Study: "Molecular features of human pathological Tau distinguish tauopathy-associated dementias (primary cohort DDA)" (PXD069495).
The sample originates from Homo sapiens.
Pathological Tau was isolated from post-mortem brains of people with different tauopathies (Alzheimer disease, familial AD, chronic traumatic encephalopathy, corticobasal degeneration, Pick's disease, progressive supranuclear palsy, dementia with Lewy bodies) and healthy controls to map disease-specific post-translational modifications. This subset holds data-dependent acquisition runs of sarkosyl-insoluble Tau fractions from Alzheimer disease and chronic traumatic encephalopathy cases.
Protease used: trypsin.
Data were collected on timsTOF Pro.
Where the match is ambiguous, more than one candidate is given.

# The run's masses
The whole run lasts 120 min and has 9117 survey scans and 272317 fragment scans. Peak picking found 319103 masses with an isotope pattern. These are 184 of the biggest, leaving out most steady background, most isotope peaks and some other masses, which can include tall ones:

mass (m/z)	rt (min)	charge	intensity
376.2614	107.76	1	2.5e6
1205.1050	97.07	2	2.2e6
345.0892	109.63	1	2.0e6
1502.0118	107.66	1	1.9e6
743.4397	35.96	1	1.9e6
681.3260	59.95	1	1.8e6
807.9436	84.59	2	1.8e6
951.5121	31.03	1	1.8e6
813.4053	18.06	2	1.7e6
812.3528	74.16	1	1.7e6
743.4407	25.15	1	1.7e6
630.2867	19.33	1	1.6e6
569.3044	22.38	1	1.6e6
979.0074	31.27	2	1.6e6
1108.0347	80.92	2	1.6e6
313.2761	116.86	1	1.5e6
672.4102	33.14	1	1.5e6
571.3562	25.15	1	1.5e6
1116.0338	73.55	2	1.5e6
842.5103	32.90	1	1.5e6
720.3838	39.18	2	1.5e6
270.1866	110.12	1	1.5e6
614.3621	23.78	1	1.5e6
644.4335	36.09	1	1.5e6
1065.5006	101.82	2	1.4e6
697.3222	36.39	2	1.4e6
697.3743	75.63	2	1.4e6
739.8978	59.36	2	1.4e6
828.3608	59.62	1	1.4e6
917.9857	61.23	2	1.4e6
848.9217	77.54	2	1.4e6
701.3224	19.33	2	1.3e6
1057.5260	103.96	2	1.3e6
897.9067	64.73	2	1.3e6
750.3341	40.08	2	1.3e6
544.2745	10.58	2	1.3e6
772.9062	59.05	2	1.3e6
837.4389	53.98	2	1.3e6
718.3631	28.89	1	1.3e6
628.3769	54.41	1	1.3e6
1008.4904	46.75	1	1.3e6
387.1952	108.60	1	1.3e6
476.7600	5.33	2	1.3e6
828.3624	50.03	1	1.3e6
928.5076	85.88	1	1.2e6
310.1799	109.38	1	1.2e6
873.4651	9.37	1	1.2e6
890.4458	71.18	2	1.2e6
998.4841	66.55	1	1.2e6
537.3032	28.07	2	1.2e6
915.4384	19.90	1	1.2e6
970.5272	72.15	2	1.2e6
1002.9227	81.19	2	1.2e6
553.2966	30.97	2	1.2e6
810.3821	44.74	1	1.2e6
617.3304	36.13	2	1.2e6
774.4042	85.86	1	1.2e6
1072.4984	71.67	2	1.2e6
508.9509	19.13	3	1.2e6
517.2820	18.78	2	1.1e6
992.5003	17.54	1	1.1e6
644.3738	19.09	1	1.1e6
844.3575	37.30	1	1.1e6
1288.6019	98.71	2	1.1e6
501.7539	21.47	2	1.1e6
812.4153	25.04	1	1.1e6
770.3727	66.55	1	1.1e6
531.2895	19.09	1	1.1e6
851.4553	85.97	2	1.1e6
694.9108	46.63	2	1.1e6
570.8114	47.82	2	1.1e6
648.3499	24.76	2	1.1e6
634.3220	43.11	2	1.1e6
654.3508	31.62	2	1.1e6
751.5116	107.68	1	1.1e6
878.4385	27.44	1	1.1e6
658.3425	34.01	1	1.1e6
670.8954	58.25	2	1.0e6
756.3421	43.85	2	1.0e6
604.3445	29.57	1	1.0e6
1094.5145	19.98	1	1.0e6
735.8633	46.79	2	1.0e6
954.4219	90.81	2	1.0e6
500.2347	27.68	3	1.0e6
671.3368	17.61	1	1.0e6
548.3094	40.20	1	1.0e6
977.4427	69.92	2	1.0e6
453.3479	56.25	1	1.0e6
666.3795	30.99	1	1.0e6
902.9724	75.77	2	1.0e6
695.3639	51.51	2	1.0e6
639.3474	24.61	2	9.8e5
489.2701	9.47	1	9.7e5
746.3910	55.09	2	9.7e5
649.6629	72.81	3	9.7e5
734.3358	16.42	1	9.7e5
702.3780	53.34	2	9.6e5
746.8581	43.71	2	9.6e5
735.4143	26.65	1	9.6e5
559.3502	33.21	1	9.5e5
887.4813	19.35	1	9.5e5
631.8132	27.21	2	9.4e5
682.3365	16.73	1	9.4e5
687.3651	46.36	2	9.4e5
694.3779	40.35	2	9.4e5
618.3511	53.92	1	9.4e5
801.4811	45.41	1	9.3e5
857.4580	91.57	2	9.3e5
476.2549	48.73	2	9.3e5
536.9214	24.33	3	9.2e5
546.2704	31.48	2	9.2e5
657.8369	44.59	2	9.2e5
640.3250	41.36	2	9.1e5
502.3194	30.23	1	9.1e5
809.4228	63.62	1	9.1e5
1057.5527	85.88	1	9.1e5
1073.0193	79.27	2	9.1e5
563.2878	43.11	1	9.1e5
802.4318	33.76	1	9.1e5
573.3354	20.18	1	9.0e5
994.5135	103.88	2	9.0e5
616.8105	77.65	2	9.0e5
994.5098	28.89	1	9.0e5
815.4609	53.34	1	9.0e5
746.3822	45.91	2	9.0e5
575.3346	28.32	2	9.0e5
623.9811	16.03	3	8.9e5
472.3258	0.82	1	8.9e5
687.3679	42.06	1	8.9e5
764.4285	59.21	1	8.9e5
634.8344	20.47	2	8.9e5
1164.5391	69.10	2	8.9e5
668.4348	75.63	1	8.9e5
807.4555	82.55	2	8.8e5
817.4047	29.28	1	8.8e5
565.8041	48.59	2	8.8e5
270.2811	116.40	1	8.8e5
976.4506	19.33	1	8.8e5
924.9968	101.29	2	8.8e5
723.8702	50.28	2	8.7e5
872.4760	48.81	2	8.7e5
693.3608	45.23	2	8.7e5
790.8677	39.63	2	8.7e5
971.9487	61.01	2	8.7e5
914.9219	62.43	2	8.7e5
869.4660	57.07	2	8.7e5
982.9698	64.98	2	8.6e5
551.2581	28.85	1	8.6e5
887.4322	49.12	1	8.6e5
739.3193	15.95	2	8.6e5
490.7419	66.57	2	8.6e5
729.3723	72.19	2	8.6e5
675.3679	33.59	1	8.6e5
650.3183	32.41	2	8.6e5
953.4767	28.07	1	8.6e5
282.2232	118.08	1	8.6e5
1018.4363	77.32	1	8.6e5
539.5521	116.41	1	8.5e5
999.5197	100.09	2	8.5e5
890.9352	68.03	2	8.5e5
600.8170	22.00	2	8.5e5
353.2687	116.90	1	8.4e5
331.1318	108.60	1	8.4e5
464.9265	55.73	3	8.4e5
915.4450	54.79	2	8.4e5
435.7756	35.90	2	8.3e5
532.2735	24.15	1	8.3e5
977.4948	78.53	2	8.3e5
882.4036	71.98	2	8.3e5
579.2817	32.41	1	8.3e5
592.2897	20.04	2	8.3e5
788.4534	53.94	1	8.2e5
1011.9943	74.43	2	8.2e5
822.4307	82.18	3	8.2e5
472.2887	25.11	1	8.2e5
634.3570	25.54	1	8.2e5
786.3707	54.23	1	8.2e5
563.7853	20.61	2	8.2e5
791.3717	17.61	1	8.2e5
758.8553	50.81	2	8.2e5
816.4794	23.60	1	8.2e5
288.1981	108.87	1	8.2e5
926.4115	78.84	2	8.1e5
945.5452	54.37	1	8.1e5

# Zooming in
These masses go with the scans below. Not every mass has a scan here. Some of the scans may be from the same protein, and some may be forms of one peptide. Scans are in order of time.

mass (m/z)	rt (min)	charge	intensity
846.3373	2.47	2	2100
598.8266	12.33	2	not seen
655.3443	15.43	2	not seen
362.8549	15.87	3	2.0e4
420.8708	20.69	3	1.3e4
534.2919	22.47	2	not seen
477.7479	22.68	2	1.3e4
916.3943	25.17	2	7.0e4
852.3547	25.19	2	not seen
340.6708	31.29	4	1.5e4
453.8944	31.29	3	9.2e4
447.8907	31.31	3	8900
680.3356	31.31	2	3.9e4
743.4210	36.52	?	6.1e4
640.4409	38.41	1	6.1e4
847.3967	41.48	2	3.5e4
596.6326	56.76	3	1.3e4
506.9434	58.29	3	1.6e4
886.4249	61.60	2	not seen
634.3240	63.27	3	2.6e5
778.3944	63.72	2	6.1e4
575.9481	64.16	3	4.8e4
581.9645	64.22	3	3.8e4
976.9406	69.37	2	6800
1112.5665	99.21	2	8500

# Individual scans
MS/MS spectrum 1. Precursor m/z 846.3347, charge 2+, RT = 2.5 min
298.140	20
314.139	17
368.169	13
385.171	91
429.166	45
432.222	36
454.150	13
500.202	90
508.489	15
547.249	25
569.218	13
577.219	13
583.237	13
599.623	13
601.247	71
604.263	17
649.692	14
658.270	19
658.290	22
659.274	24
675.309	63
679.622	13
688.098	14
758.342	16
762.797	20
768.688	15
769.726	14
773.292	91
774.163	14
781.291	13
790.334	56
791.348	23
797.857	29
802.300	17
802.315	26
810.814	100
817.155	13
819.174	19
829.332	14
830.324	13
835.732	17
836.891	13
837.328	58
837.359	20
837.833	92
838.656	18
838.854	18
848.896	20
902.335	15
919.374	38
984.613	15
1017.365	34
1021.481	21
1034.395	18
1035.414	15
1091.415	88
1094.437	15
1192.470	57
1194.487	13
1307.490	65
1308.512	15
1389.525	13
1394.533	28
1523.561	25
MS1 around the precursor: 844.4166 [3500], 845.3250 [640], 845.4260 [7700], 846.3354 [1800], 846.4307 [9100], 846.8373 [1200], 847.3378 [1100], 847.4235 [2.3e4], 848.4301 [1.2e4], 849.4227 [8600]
Peak annotations:
y3	432.222
y4	547.249
y5	675.309
y6	790.334
y7	919.374
y8	1034.395
y9	1091.415
y10	1192.470
y11	1307.490
y12	1394.533
y13	1523.561
y14^2+	810.814
b3	298.140
b4	385.171
b5	500.202
b6	601.247
b7	658.270
b8	773.292
b9	902.335
b10	1017.365
y14-17^2+	802.300
b6-18	583.237
precursor-18^2+	837.328
precursor-17^2+	837.833
Top candidate: APESDTGDEDQDQER - near certain, 99%
From: Band 4.1-like protein 1 (EPB41L1, Q9H4G0)

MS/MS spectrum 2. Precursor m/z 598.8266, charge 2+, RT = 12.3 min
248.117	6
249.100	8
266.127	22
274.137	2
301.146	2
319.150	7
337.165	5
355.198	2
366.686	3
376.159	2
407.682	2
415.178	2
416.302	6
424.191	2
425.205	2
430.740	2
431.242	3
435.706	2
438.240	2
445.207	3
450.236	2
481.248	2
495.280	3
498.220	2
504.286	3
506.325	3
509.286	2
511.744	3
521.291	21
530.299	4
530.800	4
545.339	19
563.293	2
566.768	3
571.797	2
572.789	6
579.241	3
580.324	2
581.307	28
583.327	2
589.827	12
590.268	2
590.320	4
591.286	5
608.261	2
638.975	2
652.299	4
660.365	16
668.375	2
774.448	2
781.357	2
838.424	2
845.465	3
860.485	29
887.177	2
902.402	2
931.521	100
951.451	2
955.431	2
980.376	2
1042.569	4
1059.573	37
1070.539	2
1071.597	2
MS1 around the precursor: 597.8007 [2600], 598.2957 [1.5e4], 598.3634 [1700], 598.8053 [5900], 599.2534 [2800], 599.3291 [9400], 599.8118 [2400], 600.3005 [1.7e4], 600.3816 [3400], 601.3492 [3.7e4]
Peak annotations:
y3	416.302
y4	545.339
y5	660.365
y7	860.485
y7^2+	430.740
y8	931.521
y9	1059.573
y9^2+	530.299
b2	266.127
b3	337.165
b4	424.191
b6	652.299
b7	781.357
y9-17	1042.569
y9-18^2+	521.291
b2-18	248.117
b2-17	249.100
b3-18	319.150
precursor-18^2+	589.827
precursor-17^2+	590.320
y9^2+ 13C	530.800
Top candidate: HQASIN[Deamidated]ELKR - near certain, 99%
From: Band 4.1-like protein 1 (EPB41L1, Q9H4G0)

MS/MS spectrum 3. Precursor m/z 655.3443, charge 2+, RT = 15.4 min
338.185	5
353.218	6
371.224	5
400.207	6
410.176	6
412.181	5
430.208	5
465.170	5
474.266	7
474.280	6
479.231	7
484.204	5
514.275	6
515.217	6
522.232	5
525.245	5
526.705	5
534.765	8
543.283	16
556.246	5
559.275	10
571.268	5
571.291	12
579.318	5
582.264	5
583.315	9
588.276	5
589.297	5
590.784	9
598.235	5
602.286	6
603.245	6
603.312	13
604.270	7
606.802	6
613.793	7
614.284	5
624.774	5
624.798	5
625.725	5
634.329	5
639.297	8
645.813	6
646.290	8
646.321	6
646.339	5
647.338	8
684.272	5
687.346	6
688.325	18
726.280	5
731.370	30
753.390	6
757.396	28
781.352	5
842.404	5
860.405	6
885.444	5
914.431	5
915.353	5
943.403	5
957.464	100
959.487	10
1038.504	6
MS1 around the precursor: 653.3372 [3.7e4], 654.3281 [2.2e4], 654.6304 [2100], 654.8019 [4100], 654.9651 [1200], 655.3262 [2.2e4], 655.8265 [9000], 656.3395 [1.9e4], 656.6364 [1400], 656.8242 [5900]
Peak annotations:
y4	474.266
y5	603.312
y6	731.370
y7	860.405
y8	957.464
y8^2+	479.231
y9^2+	543.283
b3	353.218
b5	579.318
b9	1038.504
y7-18	842.404
y9-17^2+	534.765
b10-18^2+	559.275
precursor-18^2+	646.339
int PEQE	484.204
Top candidate: [Glu->pyro-Glu]-ELKPEQETTPR - likely, 70%; or something else - long shot, 30%
From: Band 4.1-like protein 1 (EPB41L1, Q9H4G0), if the peptide is right

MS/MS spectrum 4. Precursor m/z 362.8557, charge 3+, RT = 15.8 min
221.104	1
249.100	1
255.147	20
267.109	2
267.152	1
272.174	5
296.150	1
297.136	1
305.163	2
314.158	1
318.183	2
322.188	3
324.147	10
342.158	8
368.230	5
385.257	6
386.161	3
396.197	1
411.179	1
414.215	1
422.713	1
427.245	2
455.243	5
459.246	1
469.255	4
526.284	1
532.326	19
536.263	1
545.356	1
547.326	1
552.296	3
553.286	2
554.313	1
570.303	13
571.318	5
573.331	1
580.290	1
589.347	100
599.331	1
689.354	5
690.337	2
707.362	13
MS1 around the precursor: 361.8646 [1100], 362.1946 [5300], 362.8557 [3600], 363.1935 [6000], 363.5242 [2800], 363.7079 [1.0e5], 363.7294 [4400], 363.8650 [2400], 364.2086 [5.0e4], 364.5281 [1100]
Peak annotations:
y2	322.188
y3	469.255
y4	570.303
y5	707.362
y6^2+	422.713
y2-17	305.163
y4-18	552.296
y5-18	689.354
y5-17	690.337
Top candidate: IEHHTFFR - near certain, 99%
From: Band 4.1-like protein 1 (EPB41L1, Q9H4G0)

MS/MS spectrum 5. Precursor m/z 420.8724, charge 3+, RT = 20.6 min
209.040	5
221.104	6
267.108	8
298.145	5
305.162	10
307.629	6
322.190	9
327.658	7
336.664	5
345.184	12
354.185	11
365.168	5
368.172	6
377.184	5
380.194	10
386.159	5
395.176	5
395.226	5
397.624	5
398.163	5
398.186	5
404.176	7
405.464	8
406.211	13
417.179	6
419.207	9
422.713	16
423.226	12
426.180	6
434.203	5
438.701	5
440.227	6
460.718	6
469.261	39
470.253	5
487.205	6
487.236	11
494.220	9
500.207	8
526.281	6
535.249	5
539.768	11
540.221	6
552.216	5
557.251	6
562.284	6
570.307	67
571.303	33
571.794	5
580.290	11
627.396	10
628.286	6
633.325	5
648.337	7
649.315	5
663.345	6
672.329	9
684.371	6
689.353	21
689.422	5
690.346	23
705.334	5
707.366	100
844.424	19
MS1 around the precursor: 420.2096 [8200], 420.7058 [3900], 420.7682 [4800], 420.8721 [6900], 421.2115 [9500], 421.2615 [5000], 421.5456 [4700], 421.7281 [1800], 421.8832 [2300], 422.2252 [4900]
Compared with scan 4, the neutral mass is about 174.05 Da heavier. Recurring here: that scan's y2, y3, y4, y5 and y6^2+.
Peak annotations:
y2	322.190
y3	469.261
y4	570.307
y5	707.366
y5^2+	354.185
y6	844.424
y6^2+	422.713
y7^2+	487.236
b3	417.179
y2-17	305.162
y5-18	689.353
y5-17	690.346
y5-18^2+	345.184
int EH	267.108
int IEH	380.194
Top candidate: C[Propionamide]IEHHTFFR - near certain, 99%
From: Band 4.1-like protein 1 (EPB41L1, Q9H4G0)

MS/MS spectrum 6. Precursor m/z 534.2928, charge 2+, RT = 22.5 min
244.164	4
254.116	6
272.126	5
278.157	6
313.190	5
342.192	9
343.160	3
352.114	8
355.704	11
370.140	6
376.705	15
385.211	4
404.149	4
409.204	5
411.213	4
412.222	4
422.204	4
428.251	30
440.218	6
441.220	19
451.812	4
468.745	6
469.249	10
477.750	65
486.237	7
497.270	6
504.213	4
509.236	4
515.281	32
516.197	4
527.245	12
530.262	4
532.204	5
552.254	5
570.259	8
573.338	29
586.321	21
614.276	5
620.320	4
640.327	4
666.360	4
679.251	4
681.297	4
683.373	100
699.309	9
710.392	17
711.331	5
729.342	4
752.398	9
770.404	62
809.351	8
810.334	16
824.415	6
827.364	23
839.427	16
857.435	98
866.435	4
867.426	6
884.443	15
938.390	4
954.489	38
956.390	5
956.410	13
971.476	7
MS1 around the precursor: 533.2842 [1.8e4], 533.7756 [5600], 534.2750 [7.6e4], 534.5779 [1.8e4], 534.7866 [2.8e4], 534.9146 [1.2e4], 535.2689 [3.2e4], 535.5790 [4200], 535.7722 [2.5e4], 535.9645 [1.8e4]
Peak annotations:
y2	244.164
y4	428.251
y5	515.281
y6	586.321
y7	683.373
y7^2+	342.192
y8	770.404
y9	857.435
y10	954.489
y10^2+	477.750
b4	385.211
b7	640.327
b9	824.415
y3-18	313.190
y5-18	497.270
y8-18	752.398
y8-18^2+	376.705
y9-18	839.427
y10-18^2+	468.745
int PSS-18	254.116
int PSS	272.126
int SSPA	343.160
int PSSPAS	527.245
Top candidate: LPSSPASPSPK - near certain, 99%
From: Band 4.1-like protein 1 (EPB41L1, Q9H4G0)

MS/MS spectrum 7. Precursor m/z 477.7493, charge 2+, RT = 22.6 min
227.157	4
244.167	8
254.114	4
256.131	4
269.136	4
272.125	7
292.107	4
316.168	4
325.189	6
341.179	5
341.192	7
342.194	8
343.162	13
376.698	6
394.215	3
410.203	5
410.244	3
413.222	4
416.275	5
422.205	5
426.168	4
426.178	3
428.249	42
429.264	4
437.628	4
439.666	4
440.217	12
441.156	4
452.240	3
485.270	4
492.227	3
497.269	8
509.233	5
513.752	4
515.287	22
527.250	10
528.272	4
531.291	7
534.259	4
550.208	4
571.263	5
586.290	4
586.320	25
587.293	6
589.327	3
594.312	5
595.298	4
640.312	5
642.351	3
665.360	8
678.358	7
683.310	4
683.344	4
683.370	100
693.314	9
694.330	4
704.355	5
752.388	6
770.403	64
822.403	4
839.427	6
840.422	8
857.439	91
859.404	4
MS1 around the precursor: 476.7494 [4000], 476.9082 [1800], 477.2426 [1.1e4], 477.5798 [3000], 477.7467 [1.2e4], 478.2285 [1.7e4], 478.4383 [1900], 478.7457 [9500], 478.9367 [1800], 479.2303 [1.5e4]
Relative to scan 6, the neutral mass is about 113.09 Da lighter. Shared peaks include that scan's y2, y4, y5, y6, y7, y7^2+, y8 and y9. Shifted by that mass: scan 6's b4 to 272.125 (b3 here), b7 to 527.250 (b6 here).
Peak annotations:
y2	244.167
y4	428.249
y5	515.287
y6	586.320
y7	683.370
y7^2+	342.194
y8	770.403
y9	857.439
b3	272.125
b5	440.217
b6	527.250
y4-18	410.244
y5-18	497.269
y7-18	665.360
y8-18	752.388
y8-18^2+	376.698
y9-18	839.427
y9-17	840.422
b3-18	254.114
b5-18	422.205
b6-18	509.233
b8-18	693.314
int SPA	256.131
int SSPA	343.162
Top candidate: PSSPASPSPK - near certain, 99%
From: Band 4.1-like protein 1 (EPB41L1, Q9H4G0)

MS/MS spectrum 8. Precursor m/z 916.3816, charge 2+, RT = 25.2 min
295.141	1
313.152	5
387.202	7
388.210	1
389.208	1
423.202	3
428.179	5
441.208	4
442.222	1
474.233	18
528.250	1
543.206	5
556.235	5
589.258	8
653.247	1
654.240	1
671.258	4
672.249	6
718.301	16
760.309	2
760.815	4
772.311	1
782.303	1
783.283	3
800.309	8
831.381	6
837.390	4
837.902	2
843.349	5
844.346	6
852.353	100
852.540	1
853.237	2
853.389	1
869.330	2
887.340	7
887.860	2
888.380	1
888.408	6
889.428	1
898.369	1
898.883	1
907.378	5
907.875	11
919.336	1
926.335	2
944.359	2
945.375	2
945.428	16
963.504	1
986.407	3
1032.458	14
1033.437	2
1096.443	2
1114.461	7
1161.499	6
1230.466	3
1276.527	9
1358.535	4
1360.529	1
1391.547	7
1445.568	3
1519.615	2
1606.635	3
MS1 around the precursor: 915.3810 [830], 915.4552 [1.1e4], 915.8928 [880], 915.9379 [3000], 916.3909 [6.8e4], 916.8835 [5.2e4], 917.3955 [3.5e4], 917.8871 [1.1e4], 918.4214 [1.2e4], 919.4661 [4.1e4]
Peak annotations:
y3	387.202
y4	474.233
y5	589.258
y6	718.301
y7	831.381
y8	888.408
y9	945.428
y10	1032.458
y11	1161.499
y12	1276.527
y13	1391.547
y14	1519.615
y14^2+	760.309
y15	1606.635
y16^2+	852.353
y17^2+	887.860
b4	313.152
b5	441.208
b6	556.235
b7	671.258
b8	800.309
b9	887.340
b10	944.359
b12	1114.461
b14	1358.535
b15	1445.568
y16-18^2+	843.349
b4-18	295.141
b5-18	423.202
b7-18	653.247
b7-17	654.240
b8-18	782.303
b8-17	783.283
b9-18	869.330
b10-18	926.335
b12-18	1096.443
a8	772.311
precursor-18^2+	907.378
precursor-17^2+	907.875
int PSQD	428.179
int PSQDD	543.206
int PSQDDE	672.249
y14^2+ 13C	760.815
Top candidate: GAPSQDDESGGIEDSPDR - near certain, 99%
From: Band 4.1-like protein 1 (EPB41L1, Q9H4G0)

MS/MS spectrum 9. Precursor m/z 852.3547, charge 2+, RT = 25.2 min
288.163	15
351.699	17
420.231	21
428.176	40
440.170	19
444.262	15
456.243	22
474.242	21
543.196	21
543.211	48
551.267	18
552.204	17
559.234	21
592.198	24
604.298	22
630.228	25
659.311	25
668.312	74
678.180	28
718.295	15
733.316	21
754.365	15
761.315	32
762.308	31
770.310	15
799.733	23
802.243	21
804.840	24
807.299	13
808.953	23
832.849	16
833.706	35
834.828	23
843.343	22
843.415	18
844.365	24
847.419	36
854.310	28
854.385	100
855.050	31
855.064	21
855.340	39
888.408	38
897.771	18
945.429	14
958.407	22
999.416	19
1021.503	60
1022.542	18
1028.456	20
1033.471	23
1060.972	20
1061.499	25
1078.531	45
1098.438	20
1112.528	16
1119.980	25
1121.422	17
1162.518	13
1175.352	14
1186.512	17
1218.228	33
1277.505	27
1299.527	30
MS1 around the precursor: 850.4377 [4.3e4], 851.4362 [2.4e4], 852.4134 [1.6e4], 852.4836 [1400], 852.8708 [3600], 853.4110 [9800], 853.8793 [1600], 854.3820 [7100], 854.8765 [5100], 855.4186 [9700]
Relative to scan 8, this peptide measures about 128.05 Da lighter. Shared peaks include scan 8's y6, y8 and y9. Moved by the same mass: scan 8's b6 to 428.176 (b4 here), b7 to 543.211 (b5 here).
Peak annotations:
y6	718.295
y8	888.408
y9	945.429
b4	428.176
b5	543.211
b11-17	1098.438
precursor-18^2+	843.343
Top candidate: PSQDDESGGIEDSPDR - likely, 65%; or something else - long shot, 35%
From: Band 4.1-like protein 1 (EPB41L1, Q9H4G0), if the peptide is right

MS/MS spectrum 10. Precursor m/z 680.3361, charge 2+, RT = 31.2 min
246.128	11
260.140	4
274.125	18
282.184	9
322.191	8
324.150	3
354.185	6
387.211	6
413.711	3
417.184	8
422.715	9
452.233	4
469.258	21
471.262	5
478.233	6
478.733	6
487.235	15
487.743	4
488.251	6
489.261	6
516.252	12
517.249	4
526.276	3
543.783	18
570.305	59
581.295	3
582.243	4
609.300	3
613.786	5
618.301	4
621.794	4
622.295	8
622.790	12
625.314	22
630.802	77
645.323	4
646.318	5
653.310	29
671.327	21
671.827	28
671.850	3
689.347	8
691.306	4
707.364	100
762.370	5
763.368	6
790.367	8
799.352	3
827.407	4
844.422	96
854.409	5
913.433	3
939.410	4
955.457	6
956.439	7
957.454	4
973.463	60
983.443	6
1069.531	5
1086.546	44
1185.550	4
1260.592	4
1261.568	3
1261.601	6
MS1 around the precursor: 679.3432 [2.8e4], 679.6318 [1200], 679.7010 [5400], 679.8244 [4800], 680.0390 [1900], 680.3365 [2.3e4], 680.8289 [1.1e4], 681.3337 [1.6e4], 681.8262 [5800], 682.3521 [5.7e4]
Compared with scan 5, this peptide measures about 99.06 Da heavier. Shared peaks include that scan's y2, y3, y4, y5, y5^2+, y6, y6^2+ and y7^2+. Moved by the same mass: that scan's b3 to 516.252 (b4 here).
Peak annotations:
y2	322.191
y3	469.258
y4	570.305
y5	707.364
y5^2+	354.185
y6	844.422
y6^2+	422.715
y7	973.463
y7^2+	487.235
y8	1086.546
y8^2+	543.783
y9	1260.592
y9^2+	630.802
b2	274.125
b3	387.211
b4	516.252
b5	653.310
b6	790.367
b9	1185.550
y3-17	452.233
y5-18	689.347
y6-17	827.407
y6-18^2+	413.711
y7-18	955.457
y7-17	956.439
y7-18^2+	478.233
y8-17	1069.531
y9-18^2+	621.794
y9-17^2+	622.295
a2	246.128
a4	488.251
a5	625.314
a6	762.370
precursor-18^2+	671.327
precursor-17^2+	671.827
int C[Propionamide]IE	417.184
y7-18^2+ 13C	478.733
y9 13C	1261.601
Top candidate: VC[Propionamide]IEHHTFFR - near certain, 99%
From: Band 4.1-like protein 1 (EPB41L1, Q9H4G0)

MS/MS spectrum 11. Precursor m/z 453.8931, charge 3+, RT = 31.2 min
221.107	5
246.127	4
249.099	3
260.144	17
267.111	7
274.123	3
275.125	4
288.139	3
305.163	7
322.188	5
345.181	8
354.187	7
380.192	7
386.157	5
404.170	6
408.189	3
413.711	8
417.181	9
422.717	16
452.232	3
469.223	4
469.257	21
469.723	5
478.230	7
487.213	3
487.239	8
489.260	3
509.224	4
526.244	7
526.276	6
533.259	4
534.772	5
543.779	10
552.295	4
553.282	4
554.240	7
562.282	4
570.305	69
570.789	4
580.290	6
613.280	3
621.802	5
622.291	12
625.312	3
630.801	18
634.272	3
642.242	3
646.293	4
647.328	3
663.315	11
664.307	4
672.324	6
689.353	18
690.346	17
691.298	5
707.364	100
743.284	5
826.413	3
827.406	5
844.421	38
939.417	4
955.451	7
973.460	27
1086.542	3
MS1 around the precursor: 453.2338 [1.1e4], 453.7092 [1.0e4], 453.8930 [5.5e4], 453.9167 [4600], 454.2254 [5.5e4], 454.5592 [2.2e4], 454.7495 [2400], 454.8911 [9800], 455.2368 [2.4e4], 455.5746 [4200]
The same neutral mass as scan 10, at another charge and at about the same time. The peaks in common include scan 10's y5^2+, y6, y6^2+, y7, y7^2+, y8, y8^2+ and y9^2+.
Peak annotations:
y2	322.188
y3	469.257
y4	570.305
y5	707.364
y5^2+	354.187
y6	844.421
y6^2+	422.717
y7	973.460
y7^2+	487.239
y8	1086.542
y8^2+	543.779
y9^2+	630.801
b2	274.123
y2-17	305.163
y3-17	452.232
y4-18	552.295
y4-17	553.282
y5-18	689.353
y5-17	690.346
y5-18^2+	345.181
y6-18	826.413
y6-17	827.406
y6-18^2+	413.711
y7-18	955.451
y7-18^2+	478.230
y8-18^2+	534.772
y9-18^2+	621.802
y9-17^2+	622.291
a2	246.127
int EH-18	249.099
int C[Propionamide]I-28	260.144
int EH	267.111
int HH	275.125
int C[Propionamide]I	288.139
int IEH	380.192
int EHH-18	386.157
int EHH	404.170
int C[Propionamide]IE	417.181
int C[Propionamide]IEH	554.240
Top candidate: VC[Propionamide]IEHHTFFR - near certain, 99%
From: Band 4.1-like protein 1 (EPB41L1, Q9H4G0)

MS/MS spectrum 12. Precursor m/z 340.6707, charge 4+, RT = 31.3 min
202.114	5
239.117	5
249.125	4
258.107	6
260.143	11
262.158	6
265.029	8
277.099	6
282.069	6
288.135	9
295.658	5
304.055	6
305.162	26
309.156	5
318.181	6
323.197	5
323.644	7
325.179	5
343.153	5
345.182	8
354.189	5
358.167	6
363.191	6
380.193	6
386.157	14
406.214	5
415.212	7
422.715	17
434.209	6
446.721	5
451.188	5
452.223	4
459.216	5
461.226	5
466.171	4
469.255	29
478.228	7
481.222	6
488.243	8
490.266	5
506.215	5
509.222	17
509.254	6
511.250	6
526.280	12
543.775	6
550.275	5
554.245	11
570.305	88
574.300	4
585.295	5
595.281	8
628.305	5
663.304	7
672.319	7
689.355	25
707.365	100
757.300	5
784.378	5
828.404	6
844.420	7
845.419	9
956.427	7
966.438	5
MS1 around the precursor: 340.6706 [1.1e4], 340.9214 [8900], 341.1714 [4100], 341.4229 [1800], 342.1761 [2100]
Same neutral mass as scan 11, in a different charge state and at about the same time. Recurring here: scan 11's y3, y4, y5, y5^2+, y6, y6^2+ and y8^2+.
Peak annotations:
y3	469.255
y4	570.305
y5	707.365
y5^2+	354.189
y6	844.420
y6^2+	422.715
y8^2+	543.775
y2-17	305.162
y3-17	452.223
y5-18	689.355
y5-18^2+	345.182
y7-17	956.427
y7-18^2+	478.228
int HT	239.117
int TF	249.125
int IEH	380.193
int C[Propionamide]IEH	554.245
Top candidate: VC[Propionamide]IEHHTFFR - near certain, 99%
From: Band 4.1-like protein 1 (EPB41L1, Q9H4G0)

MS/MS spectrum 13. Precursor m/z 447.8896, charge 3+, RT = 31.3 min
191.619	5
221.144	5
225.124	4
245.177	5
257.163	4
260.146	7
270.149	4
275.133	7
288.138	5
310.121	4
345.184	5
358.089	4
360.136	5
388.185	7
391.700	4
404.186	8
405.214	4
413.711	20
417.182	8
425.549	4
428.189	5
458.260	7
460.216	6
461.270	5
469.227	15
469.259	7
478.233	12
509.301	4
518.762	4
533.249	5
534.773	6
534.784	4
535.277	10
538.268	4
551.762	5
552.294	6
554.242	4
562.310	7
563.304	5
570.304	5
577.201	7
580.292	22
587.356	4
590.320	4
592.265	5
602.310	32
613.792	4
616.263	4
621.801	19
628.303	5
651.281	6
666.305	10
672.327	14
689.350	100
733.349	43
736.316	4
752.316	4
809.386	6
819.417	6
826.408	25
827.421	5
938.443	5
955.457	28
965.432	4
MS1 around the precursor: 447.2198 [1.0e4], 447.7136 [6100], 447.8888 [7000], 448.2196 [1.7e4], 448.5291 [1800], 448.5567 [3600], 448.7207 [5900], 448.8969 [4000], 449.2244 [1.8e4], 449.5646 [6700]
Compared with scan 12, this peptide measures about 18.01 Da lighter. Recurring here: that scan's y3. Shifted by that mass, divided by the ion's charge: that scan's y4 to 552.294, y5 to 689.350, y5^2+ to 345.184, y6 to 826.408, y6^2+ to 413.711.
Peak annotations:
y3	469.259
y4	552.294
y5	689.350
y5^2+	345.184
y6	826.408
y6^2+	413.711
y7	955.457
y7^2+	478.233
y8^2+	534.773
y9^2+	621.801
y4-17	535.277
y5-17	672.327
y6-17	809.386
y7-17	938.443
y7-18^2+	469.227
int C[Propionamide]I-28	260.146
int C[Propionamide]I	288.138
int C[Propionamide]IE	417.182
int C[Propionamide]IEH	554.242
Top candidate: VC[Propionamide]IEHHT[Dehydrated]FFR - very likely, 85%; or something else - long shot, 15%
From: Band 4.1-like protein 1 (EPB41L1, Q9H4G0)

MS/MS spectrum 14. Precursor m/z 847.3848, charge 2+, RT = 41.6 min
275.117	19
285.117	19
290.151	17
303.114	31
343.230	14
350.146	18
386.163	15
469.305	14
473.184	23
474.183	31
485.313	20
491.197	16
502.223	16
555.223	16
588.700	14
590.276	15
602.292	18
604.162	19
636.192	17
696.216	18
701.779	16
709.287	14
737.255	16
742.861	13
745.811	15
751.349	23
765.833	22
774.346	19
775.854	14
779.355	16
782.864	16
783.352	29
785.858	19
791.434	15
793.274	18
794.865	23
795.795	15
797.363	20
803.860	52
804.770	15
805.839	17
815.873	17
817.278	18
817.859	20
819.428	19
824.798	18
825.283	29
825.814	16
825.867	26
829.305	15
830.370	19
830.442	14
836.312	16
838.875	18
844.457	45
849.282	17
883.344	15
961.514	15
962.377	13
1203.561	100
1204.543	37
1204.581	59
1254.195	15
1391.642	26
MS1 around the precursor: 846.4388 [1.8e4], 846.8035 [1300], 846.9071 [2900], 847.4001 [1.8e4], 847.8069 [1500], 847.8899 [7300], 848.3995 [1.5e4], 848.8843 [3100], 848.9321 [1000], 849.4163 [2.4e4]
Peak annotations:
y3	343.230
y7	844.457
y10	1203.561
y10^2+	602.292
y12	1391.642
y13^2+	783.352
b3	303.114
b5	491.197
y13-64^2+	751.349
y13-18^2+	774.346
b5-18	473.184
a3	275.117
precursor-17^2+	838.875
Top candidate: GAC[Propionamide]STPDM[Oxidation]PQFEPVK - very likely, 90%
From: Band 4.1-like protein 1 (EPB41L1, Q9H4G0)

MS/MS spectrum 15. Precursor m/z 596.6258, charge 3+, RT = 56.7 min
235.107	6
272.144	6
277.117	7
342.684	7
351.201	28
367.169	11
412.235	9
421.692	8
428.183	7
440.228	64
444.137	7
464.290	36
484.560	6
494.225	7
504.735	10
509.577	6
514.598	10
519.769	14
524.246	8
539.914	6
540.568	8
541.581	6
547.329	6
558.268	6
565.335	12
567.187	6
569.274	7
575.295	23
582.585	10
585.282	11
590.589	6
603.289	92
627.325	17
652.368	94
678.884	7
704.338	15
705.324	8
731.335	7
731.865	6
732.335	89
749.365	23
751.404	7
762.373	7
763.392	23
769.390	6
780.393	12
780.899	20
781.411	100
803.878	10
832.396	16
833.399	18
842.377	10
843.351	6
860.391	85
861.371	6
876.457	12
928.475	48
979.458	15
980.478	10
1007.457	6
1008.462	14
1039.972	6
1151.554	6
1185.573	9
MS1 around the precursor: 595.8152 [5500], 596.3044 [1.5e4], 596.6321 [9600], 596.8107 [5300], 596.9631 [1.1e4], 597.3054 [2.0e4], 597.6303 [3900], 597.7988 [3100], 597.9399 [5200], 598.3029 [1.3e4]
Peak annotations:
y3	351.201
y4	464.290
y5	565.335
y6	652.368
y7	781.411
y8	928.475
y10	1185.573
b4	440.228
b5	603.289
b6	732.335
b7	860.391
b8	1007.457
y5-18	547.329
y7-18	763.392
y9-18^2+	519.769
b5-18	585.282
b7-18	842.377
b7-17	843.351
b7-18^2+	421.692
a5	575.295
a6	704.338
a7	832.396
a8	979.458
int FE	277.117
Top candidate: RPGEYEQFESTIGFK - near certain, 99%
From: Band 4.1-like protein 1 (EPB41L1, Q9H4G0)

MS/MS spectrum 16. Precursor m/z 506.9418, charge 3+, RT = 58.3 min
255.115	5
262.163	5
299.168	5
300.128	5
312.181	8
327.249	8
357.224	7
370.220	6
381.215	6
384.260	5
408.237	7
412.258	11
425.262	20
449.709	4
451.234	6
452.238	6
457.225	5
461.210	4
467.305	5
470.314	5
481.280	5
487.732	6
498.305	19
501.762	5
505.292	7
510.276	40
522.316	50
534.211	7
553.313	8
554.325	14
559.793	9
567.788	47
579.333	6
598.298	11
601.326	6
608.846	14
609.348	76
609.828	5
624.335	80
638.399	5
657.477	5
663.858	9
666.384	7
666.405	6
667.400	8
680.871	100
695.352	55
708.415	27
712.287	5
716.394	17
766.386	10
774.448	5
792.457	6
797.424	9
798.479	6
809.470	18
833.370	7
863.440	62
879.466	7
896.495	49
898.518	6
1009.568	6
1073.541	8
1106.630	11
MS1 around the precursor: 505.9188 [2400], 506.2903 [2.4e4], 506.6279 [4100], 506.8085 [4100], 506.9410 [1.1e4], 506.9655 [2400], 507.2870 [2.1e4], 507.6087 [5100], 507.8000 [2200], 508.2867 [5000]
Peak annotations:
y3	451.234
y4	598.298
y5	695.352
y6	766.386
y7	863.440
y8^2+	510.276
y9^2+	567.788
y10^2+	624.335
y11^2+	680.871
y12^2+	716.394
y8-17^2+	501.762
b12-18^2+	663.858
int LIDR	498.305
Top candidate: SALIDRPAPFFER - near certain, 99%
From: Band 4.1-like protein 1 (EPB41L1, Q9H4G0)

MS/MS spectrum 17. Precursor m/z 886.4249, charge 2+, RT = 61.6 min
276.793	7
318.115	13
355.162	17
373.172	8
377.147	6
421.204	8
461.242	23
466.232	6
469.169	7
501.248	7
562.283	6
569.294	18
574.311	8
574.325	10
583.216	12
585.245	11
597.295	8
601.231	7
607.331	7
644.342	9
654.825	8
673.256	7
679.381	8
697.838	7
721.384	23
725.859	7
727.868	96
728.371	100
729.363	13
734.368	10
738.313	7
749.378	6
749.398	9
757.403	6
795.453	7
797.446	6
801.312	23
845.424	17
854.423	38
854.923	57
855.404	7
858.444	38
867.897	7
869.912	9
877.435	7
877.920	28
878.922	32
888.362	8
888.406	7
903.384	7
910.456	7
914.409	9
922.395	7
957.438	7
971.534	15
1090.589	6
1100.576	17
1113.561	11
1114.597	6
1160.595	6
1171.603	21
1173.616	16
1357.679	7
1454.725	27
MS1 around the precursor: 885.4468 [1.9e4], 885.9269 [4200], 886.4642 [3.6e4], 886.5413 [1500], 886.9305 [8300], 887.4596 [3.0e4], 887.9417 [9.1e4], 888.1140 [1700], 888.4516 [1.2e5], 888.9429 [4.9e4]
Peak annotations:
y4	461.242
y5	574.325
y6	721.384
y7	858.444
y8	971.534
y9	1100.576
y10	1171.603
y12	1357.679
y13	1454.725
y13^2+	727.868
b3	318.115
b6	601.231
b8	801.312
b9	914.409
b6-18	583.216
precursor-17^2+	877.920
int PGEA	355.162
y13^2+ 13C	728.371
Top candidate: [Formyl]-GMTPGEAEIHFLENAK - likely, 70%; or GMT[Formyl]PGEAEIHFLENAK - long shot, 10%; or something else - long shot, 20%
Positional isomers that this scan does not fully resolve.
From: Band 4.1-like protein 1 (EPB41L1, Q9H4G0)

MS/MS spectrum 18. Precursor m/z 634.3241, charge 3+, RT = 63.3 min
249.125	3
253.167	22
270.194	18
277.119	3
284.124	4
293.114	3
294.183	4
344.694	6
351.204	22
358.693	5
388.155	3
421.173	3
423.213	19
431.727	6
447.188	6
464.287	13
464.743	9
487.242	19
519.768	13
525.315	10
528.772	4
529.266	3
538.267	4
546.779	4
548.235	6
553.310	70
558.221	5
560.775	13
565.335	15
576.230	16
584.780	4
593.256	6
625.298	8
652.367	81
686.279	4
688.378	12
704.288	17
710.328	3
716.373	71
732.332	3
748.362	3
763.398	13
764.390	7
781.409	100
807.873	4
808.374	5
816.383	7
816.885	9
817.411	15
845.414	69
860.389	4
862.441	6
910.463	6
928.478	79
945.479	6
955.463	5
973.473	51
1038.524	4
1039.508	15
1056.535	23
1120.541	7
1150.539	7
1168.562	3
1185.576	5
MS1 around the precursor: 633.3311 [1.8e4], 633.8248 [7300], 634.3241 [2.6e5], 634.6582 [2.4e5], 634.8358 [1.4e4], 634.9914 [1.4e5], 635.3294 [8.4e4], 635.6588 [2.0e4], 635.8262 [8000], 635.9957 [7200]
Against scan 15, this peptide measures about 113.09 Da heavier. Shared peaks include that scan's y3, y4, y5, y6, y7, y8 and y10. Shifted by that mass: scan 15's b4 to 553.310 (b5 here), b5 to 716.373 (b6 here), b6 to 845.414 (b7 here), b7 to 973.473 (b8 here), b8 to 1120.541 (b9 here).
Peak annotations:
y2	294.183
y3	351.204
y4	464.287
y5	565.335
y6	652.367
y7	781.409
y8	928.478
y8^2+	464.743
y9	1056.535
y9^2+	528.772
y10	1185.576
y14^2+	816.383
b2	270.194
b5	553.310
b6	716.373
b6^2+	358.693
b7	845.414
b7^2+	423.213
b8	973.473
b8^2+	487.242
b9	1120.541
b9^2+	560.775
b10^2+	625.298
y7-18	763.398
y7-17	764.390
y8-18	910.463
y9-18	1038.524
y9-17	1039.508
y9-18^2+	519.768
y10-17	1168.562
y10-17^2+	584.780
y14-17^2+	807.873
b2-17	253.167
b8-18	955.463
b12-18^2+	710.328
a5	525.315
a6	688.378
a8	945.479
int FE-28	249.125
int FE	277.119
int PGE	284.124
int EY	293.114
int YEQ	421.173
int PGEY	447.188
int PGEYE	576.230
int PGEYEQ	704.288
y14-17^2+ 13C	808.374
y14^2+ 13C	816.885
Top candidate: IRPGEYEQFESTIGFK - near certain, 99%
From: Band 4.1-like protein 1 (EPB41L1, Q9H4G0)

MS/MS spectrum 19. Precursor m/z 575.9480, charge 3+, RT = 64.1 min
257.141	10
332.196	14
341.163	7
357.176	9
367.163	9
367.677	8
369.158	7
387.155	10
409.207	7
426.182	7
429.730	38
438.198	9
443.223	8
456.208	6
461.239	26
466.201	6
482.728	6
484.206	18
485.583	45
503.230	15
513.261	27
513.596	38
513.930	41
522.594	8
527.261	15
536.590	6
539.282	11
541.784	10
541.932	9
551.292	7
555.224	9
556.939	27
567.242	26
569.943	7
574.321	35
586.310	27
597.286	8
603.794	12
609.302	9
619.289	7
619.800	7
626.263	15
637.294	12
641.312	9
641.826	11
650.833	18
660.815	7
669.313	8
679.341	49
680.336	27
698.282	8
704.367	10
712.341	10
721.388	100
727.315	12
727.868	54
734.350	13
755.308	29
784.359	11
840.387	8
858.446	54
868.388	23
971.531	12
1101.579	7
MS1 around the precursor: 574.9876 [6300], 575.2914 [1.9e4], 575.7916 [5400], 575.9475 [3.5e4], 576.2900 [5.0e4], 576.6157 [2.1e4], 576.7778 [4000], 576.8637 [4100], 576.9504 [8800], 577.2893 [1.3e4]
Peak annotations:
y3	332.196
y4	461.239
y5	574.321
y6	721.388
y7	858.446
y7^2+	429.730
y8	971.531
y10^2+	586.310
y11^2+	650.833
y12^2+	679.341
y13^2+	727.868
y13^3+	485.583
y14^3+	513.261
y15^3+	556.939
b4	369.158
b5	426.182
b6	555.224
b7	626.263
b8	755.308
b9	868.388
b10^2+	503.230
y4-18	443.223
y6-17	704.367
y9-18^2+	541.784
y11-18^2+	641.826
a4	341.163
a8	727.315
precursor-18^3+	569.943
int LEN	357.176
int T[Dehydrated]PGE	367.163
int GEAE	387.155
int PGEAE	484.206
int EIHF	527.261
int PGEAEI	597.286
y14^3+ 13C	513.596
y14^3+ 13C2	513.930
Top candidate: GMT[Dehydrated]PGEAEIHFLENAK - very likely, 85%; or something else - long shot, 15%
From: Band 4.1-like protein 1 (EPB41L1, Q9H4G0)

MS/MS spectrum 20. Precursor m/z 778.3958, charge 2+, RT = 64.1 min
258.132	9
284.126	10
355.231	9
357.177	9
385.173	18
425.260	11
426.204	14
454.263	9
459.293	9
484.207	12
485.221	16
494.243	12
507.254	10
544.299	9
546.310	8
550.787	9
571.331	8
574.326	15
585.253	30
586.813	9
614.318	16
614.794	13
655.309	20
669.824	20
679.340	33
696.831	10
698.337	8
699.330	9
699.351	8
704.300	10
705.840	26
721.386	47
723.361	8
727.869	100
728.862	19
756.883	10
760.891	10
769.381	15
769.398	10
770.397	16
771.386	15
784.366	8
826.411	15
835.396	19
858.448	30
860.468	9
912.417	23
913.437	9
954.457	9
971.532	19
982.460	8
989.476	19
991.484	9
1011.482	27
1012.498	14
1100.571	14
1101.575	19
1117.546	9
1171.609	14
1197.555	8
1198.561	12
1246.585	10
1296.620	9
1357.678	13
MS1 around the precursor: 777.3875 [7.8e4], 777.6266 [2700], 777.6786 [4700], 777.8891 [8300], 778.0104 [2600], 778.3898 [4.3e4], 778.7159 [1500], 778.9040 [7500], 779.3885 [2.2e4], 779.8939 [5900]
Compared with scan 19, the neutral mass is about 170.05 Da lighter. Shared peaks include that scan's y5, y6, y7, y8, y12^2+ and y13^2+. Shifted by that mass: scan 19's b6 to 385.173 (b4 here), b8 to 585.253 (b6 here), b9 to 698.337 (b7 here).
Peak annotations:
y5	574.326
y6	721.386
y7	858.448
y8	971.532
y9	1100.571
y9^2+	550.787
y10	1171.609
y12	1357.678
y12^2+	679.340
y13^2+	727.869
b4	385.173
b6	585.253
b7	698.337
b8	835.396
b9	982.460
b12^2+	669.824
b13-17^2+	696.831
a4	357.177
precursor-18^2+	769.381
int PGE	284.126
int PGEAE	484.207
Top candidate: TPGEAEIHFLENAK - near certain, 99%
From: Band 4.1-like protein 1 (EPB41L1, Q9H4G0)

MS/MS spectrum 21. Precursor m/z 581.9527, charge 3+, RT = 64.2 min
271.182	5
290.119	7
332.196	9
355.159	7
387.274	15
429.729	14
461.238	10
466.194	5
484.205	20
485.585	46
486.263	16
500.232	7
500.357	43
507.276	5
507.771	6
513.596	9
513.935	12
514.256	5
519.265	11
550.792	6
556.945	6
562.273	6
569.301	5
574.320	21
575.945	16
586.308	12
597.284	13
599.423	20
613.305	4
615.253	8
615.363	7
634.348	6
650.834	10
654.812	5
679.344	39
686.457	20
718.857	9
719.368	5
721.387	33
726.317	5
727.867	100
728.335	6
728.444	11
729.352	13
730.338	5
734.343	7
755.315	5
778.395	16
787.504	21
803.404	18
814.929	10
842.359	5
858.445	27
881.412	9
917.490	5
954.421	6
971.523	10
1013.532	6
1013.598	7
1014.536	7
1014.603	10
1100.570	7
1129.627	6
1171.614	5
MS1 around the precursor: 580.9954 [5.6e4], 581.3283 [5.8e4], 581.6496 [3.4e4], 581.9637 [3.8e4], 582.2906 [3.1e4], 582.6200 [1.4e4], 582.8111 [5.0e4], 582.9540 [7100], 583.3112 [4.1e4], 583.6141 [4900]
Compared with scan 19, this peptide measures about 18.01 Da heavier. The peaks in common include scan 19's y7, y7^2+, y8, y10^2+, y11^2+, y12^2+, y13^2+ and y13^3+. Shifted by that mass, divided by the ion's charge: scan 19's y14^3+ to 519.265.
Peak annotations:
y3	332.196
y4	461.238
y5	574.320
y6	721.387
y7	858.445
y7^2+	429.729
y8	971.523
y8^2+	486.263
y9	1100.570
y9^2+	550.792
y10	1171.614
y10^2+	586.308
y11^2+	650.834
y12^2+	679.344
y13^2+	727.867
y13^3+	485.585
y14^2+	778.395
y14^3+	519.265
b3	290.119
y13-18^2+	718.857
y13-17^2+	719.368
b8-18	755.315
precursor-18^3+	575.945
int PGEAE	484.205
Top candidate: GMTPGEAEIHFLENAK - near certain, 99%
From: Band 4.1-like protein 1 (EPB41L1, Q9H4G0)

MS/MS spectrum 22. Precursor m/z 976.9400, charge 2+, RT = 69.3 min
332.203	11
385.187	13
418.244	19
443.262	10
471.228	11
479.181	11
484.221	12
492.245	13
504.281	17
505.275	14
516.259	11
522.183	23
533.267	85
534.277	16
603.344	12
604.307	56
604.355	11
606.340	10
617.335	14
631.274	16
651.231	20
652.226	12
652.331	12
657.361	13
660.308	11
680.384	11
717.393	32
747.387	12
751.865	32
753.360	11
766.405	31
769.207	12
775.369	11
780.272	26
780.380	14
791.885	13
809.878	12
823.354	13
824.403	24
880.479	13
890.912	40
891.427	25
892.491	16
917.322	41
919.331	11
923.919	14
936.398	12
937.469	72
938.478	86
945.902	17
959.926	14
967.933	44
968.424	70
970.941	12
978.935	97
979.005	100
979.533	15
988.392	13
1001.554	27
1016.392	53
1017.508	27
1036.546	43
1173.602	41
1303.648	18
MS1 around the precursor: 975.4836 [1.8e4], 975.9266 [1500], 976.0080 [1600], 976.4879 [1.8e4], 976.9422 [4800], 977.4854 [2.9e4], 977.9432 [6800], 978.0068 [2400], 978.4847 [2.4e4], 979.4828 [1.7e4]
Peak annotations:
y4	504.281
y5	603.344
y6	766.405
y8	937.469
y9	1036.546
y10	1173.602
y13^2+	751.865
y15^2+	890.912
b5	522.183
b6	651.231
b7	780.272
b8	917.322
b9	1016.392
precursor-18^2+	967.933
precursor-17^2+	968.424
int YDAE	479.181
y8 13C	938.478
Top candidate: GDYDAEEHVGNYVSELR - near certain, 99%
From: Band 4.1-like protein 1 (EPB41L1, Q9H4G0)

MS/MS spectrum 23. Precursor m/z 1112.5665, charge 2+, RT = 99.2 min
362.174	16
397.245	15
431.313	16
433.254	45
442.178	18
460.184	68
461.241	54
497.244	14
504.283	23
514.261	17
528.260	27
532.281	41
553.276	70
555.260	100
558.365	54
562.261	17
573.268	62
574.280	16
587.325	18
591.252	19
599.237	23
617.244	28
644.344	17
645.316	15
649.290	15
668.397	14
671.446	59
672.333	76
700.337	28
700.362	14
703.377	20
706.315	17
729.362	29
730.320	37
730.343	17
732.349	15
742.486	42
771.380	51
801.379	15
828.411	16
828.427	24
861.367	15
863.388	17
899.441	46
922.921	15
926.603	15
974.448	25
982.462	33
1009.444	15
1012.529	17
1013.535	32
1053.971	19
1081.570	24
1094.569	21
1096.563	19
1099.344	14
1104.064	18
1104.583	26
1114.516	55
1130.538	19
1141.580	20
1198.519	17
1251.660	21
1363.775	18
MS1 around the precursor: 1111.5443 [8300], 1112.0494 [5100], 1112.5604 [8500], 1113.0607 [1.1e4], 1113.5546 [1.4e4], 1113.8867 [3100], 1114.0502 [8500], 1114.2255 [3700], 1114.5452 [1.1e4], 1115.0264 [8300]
Peak annotations:
y9	1094.569
b6	617.244
b7	730.320
b8	861.367
b9	974.448
b11	1130.538
y3-18	433.254
b6-18	599.237
Top candidate: DSEGIDIMLGVC[Propionamide]AN[Deamidated]GLLIYR - long shot, 30%; or DSEGIDIMLGVC[Propionamide]ANGLLIYR as its M+1 isotope - long shot, 5%; or something else - likely, 65%
Deamidation and a 13C precursor both add about 1 Da.
From: Band 4.1-like protein 1 (EPB41L1, Q9H4G0), if the peptide is right

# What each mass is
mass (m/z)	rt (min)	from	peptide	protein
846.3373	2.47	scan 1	APESDTGDEDQDQER	EPB41L1
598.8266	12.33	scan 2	HQASIN[Deamidated]ELKR	EPB41L1
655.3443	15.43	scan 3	[Glu->pyro-Glu]-ELKPEQETTPR (uncertain)	EPB41L1, if the peptide is right
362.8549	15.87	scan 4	IEHHTFFR	EPB41L1
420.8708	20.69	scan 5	C[Propionamide]IEHHTFFR	EPB41L1
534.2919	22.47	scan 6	LPSSPASPSPK	EPB41L1
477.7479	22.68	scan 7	PSSPASPSPK	EPB41L1
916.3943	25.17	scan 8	GAPSQDDESGGIEDSPDR	EPB41L1
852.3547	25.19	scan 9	PSQDDESGGIEDSPDR (uncertain)	EPB41L1, if the peptide is right
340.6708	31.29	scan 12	VC[Propionamide]IEHHTFFR	EPB41L1
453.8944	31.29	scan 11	VC[Propionamide]IEHHTFFR	EPB41L1
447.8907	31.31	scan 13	VC[Propionamide]IEHHT[Dehydrated]FFR	EPB41L1
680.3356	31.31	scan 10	VC[Propionamide]IEHHTFFR	EPB41L1
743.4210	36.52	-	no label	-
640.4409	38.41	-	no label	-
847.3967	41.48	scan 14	GAC[Propionamide]STPDM[Oxidation]PQFEPVK	EPB41L1
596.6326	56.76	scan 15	RPGEYEQFESTIGFK	EPB41L1
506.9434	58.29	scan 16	SALIDRPAPFFER	EPB41L1
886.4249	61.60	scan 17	[Formyl]-GMTPGEAEIHFLENAK (site uncertain)	EPB41L1
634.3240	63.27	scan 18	IRPGEYEQFESTIGFK	EPB41L1
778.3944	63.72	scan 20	TPGEAEIHFLENAK	EPB41L1
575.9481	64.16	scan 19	GMT[Dehydrated]PGEAEIHFLENAK	EPB41L1
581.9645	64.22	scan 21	GMTPGEAEIHFLENAK	EPB41L1
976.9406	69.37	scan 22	GDYDAEEHVGNYVSELR	EPB41L1
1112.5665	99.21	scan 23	DSEGIDIMLGVC[Propionamide]AN[Deamidated]GLLIYR (only a guess)	EPB41L1, if the peptide is right

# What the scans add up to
- Scans 1, 2, 4, 5, 6, 7, 8, 10, 11, 12, 13, 14, 15, 16, 17, 18, 19, 20, 21 and 22: 15 peptides of Band 4.1-like protein 1 (EPB41L1, Q9H4G0). These scans cover residues 225-241, 263-278, 338-353, 366-375, 407-419, 507-516, 538-548, 575-589 and 664-696 of its 881 residues. Scans 3, 9 and 23 may belong here too.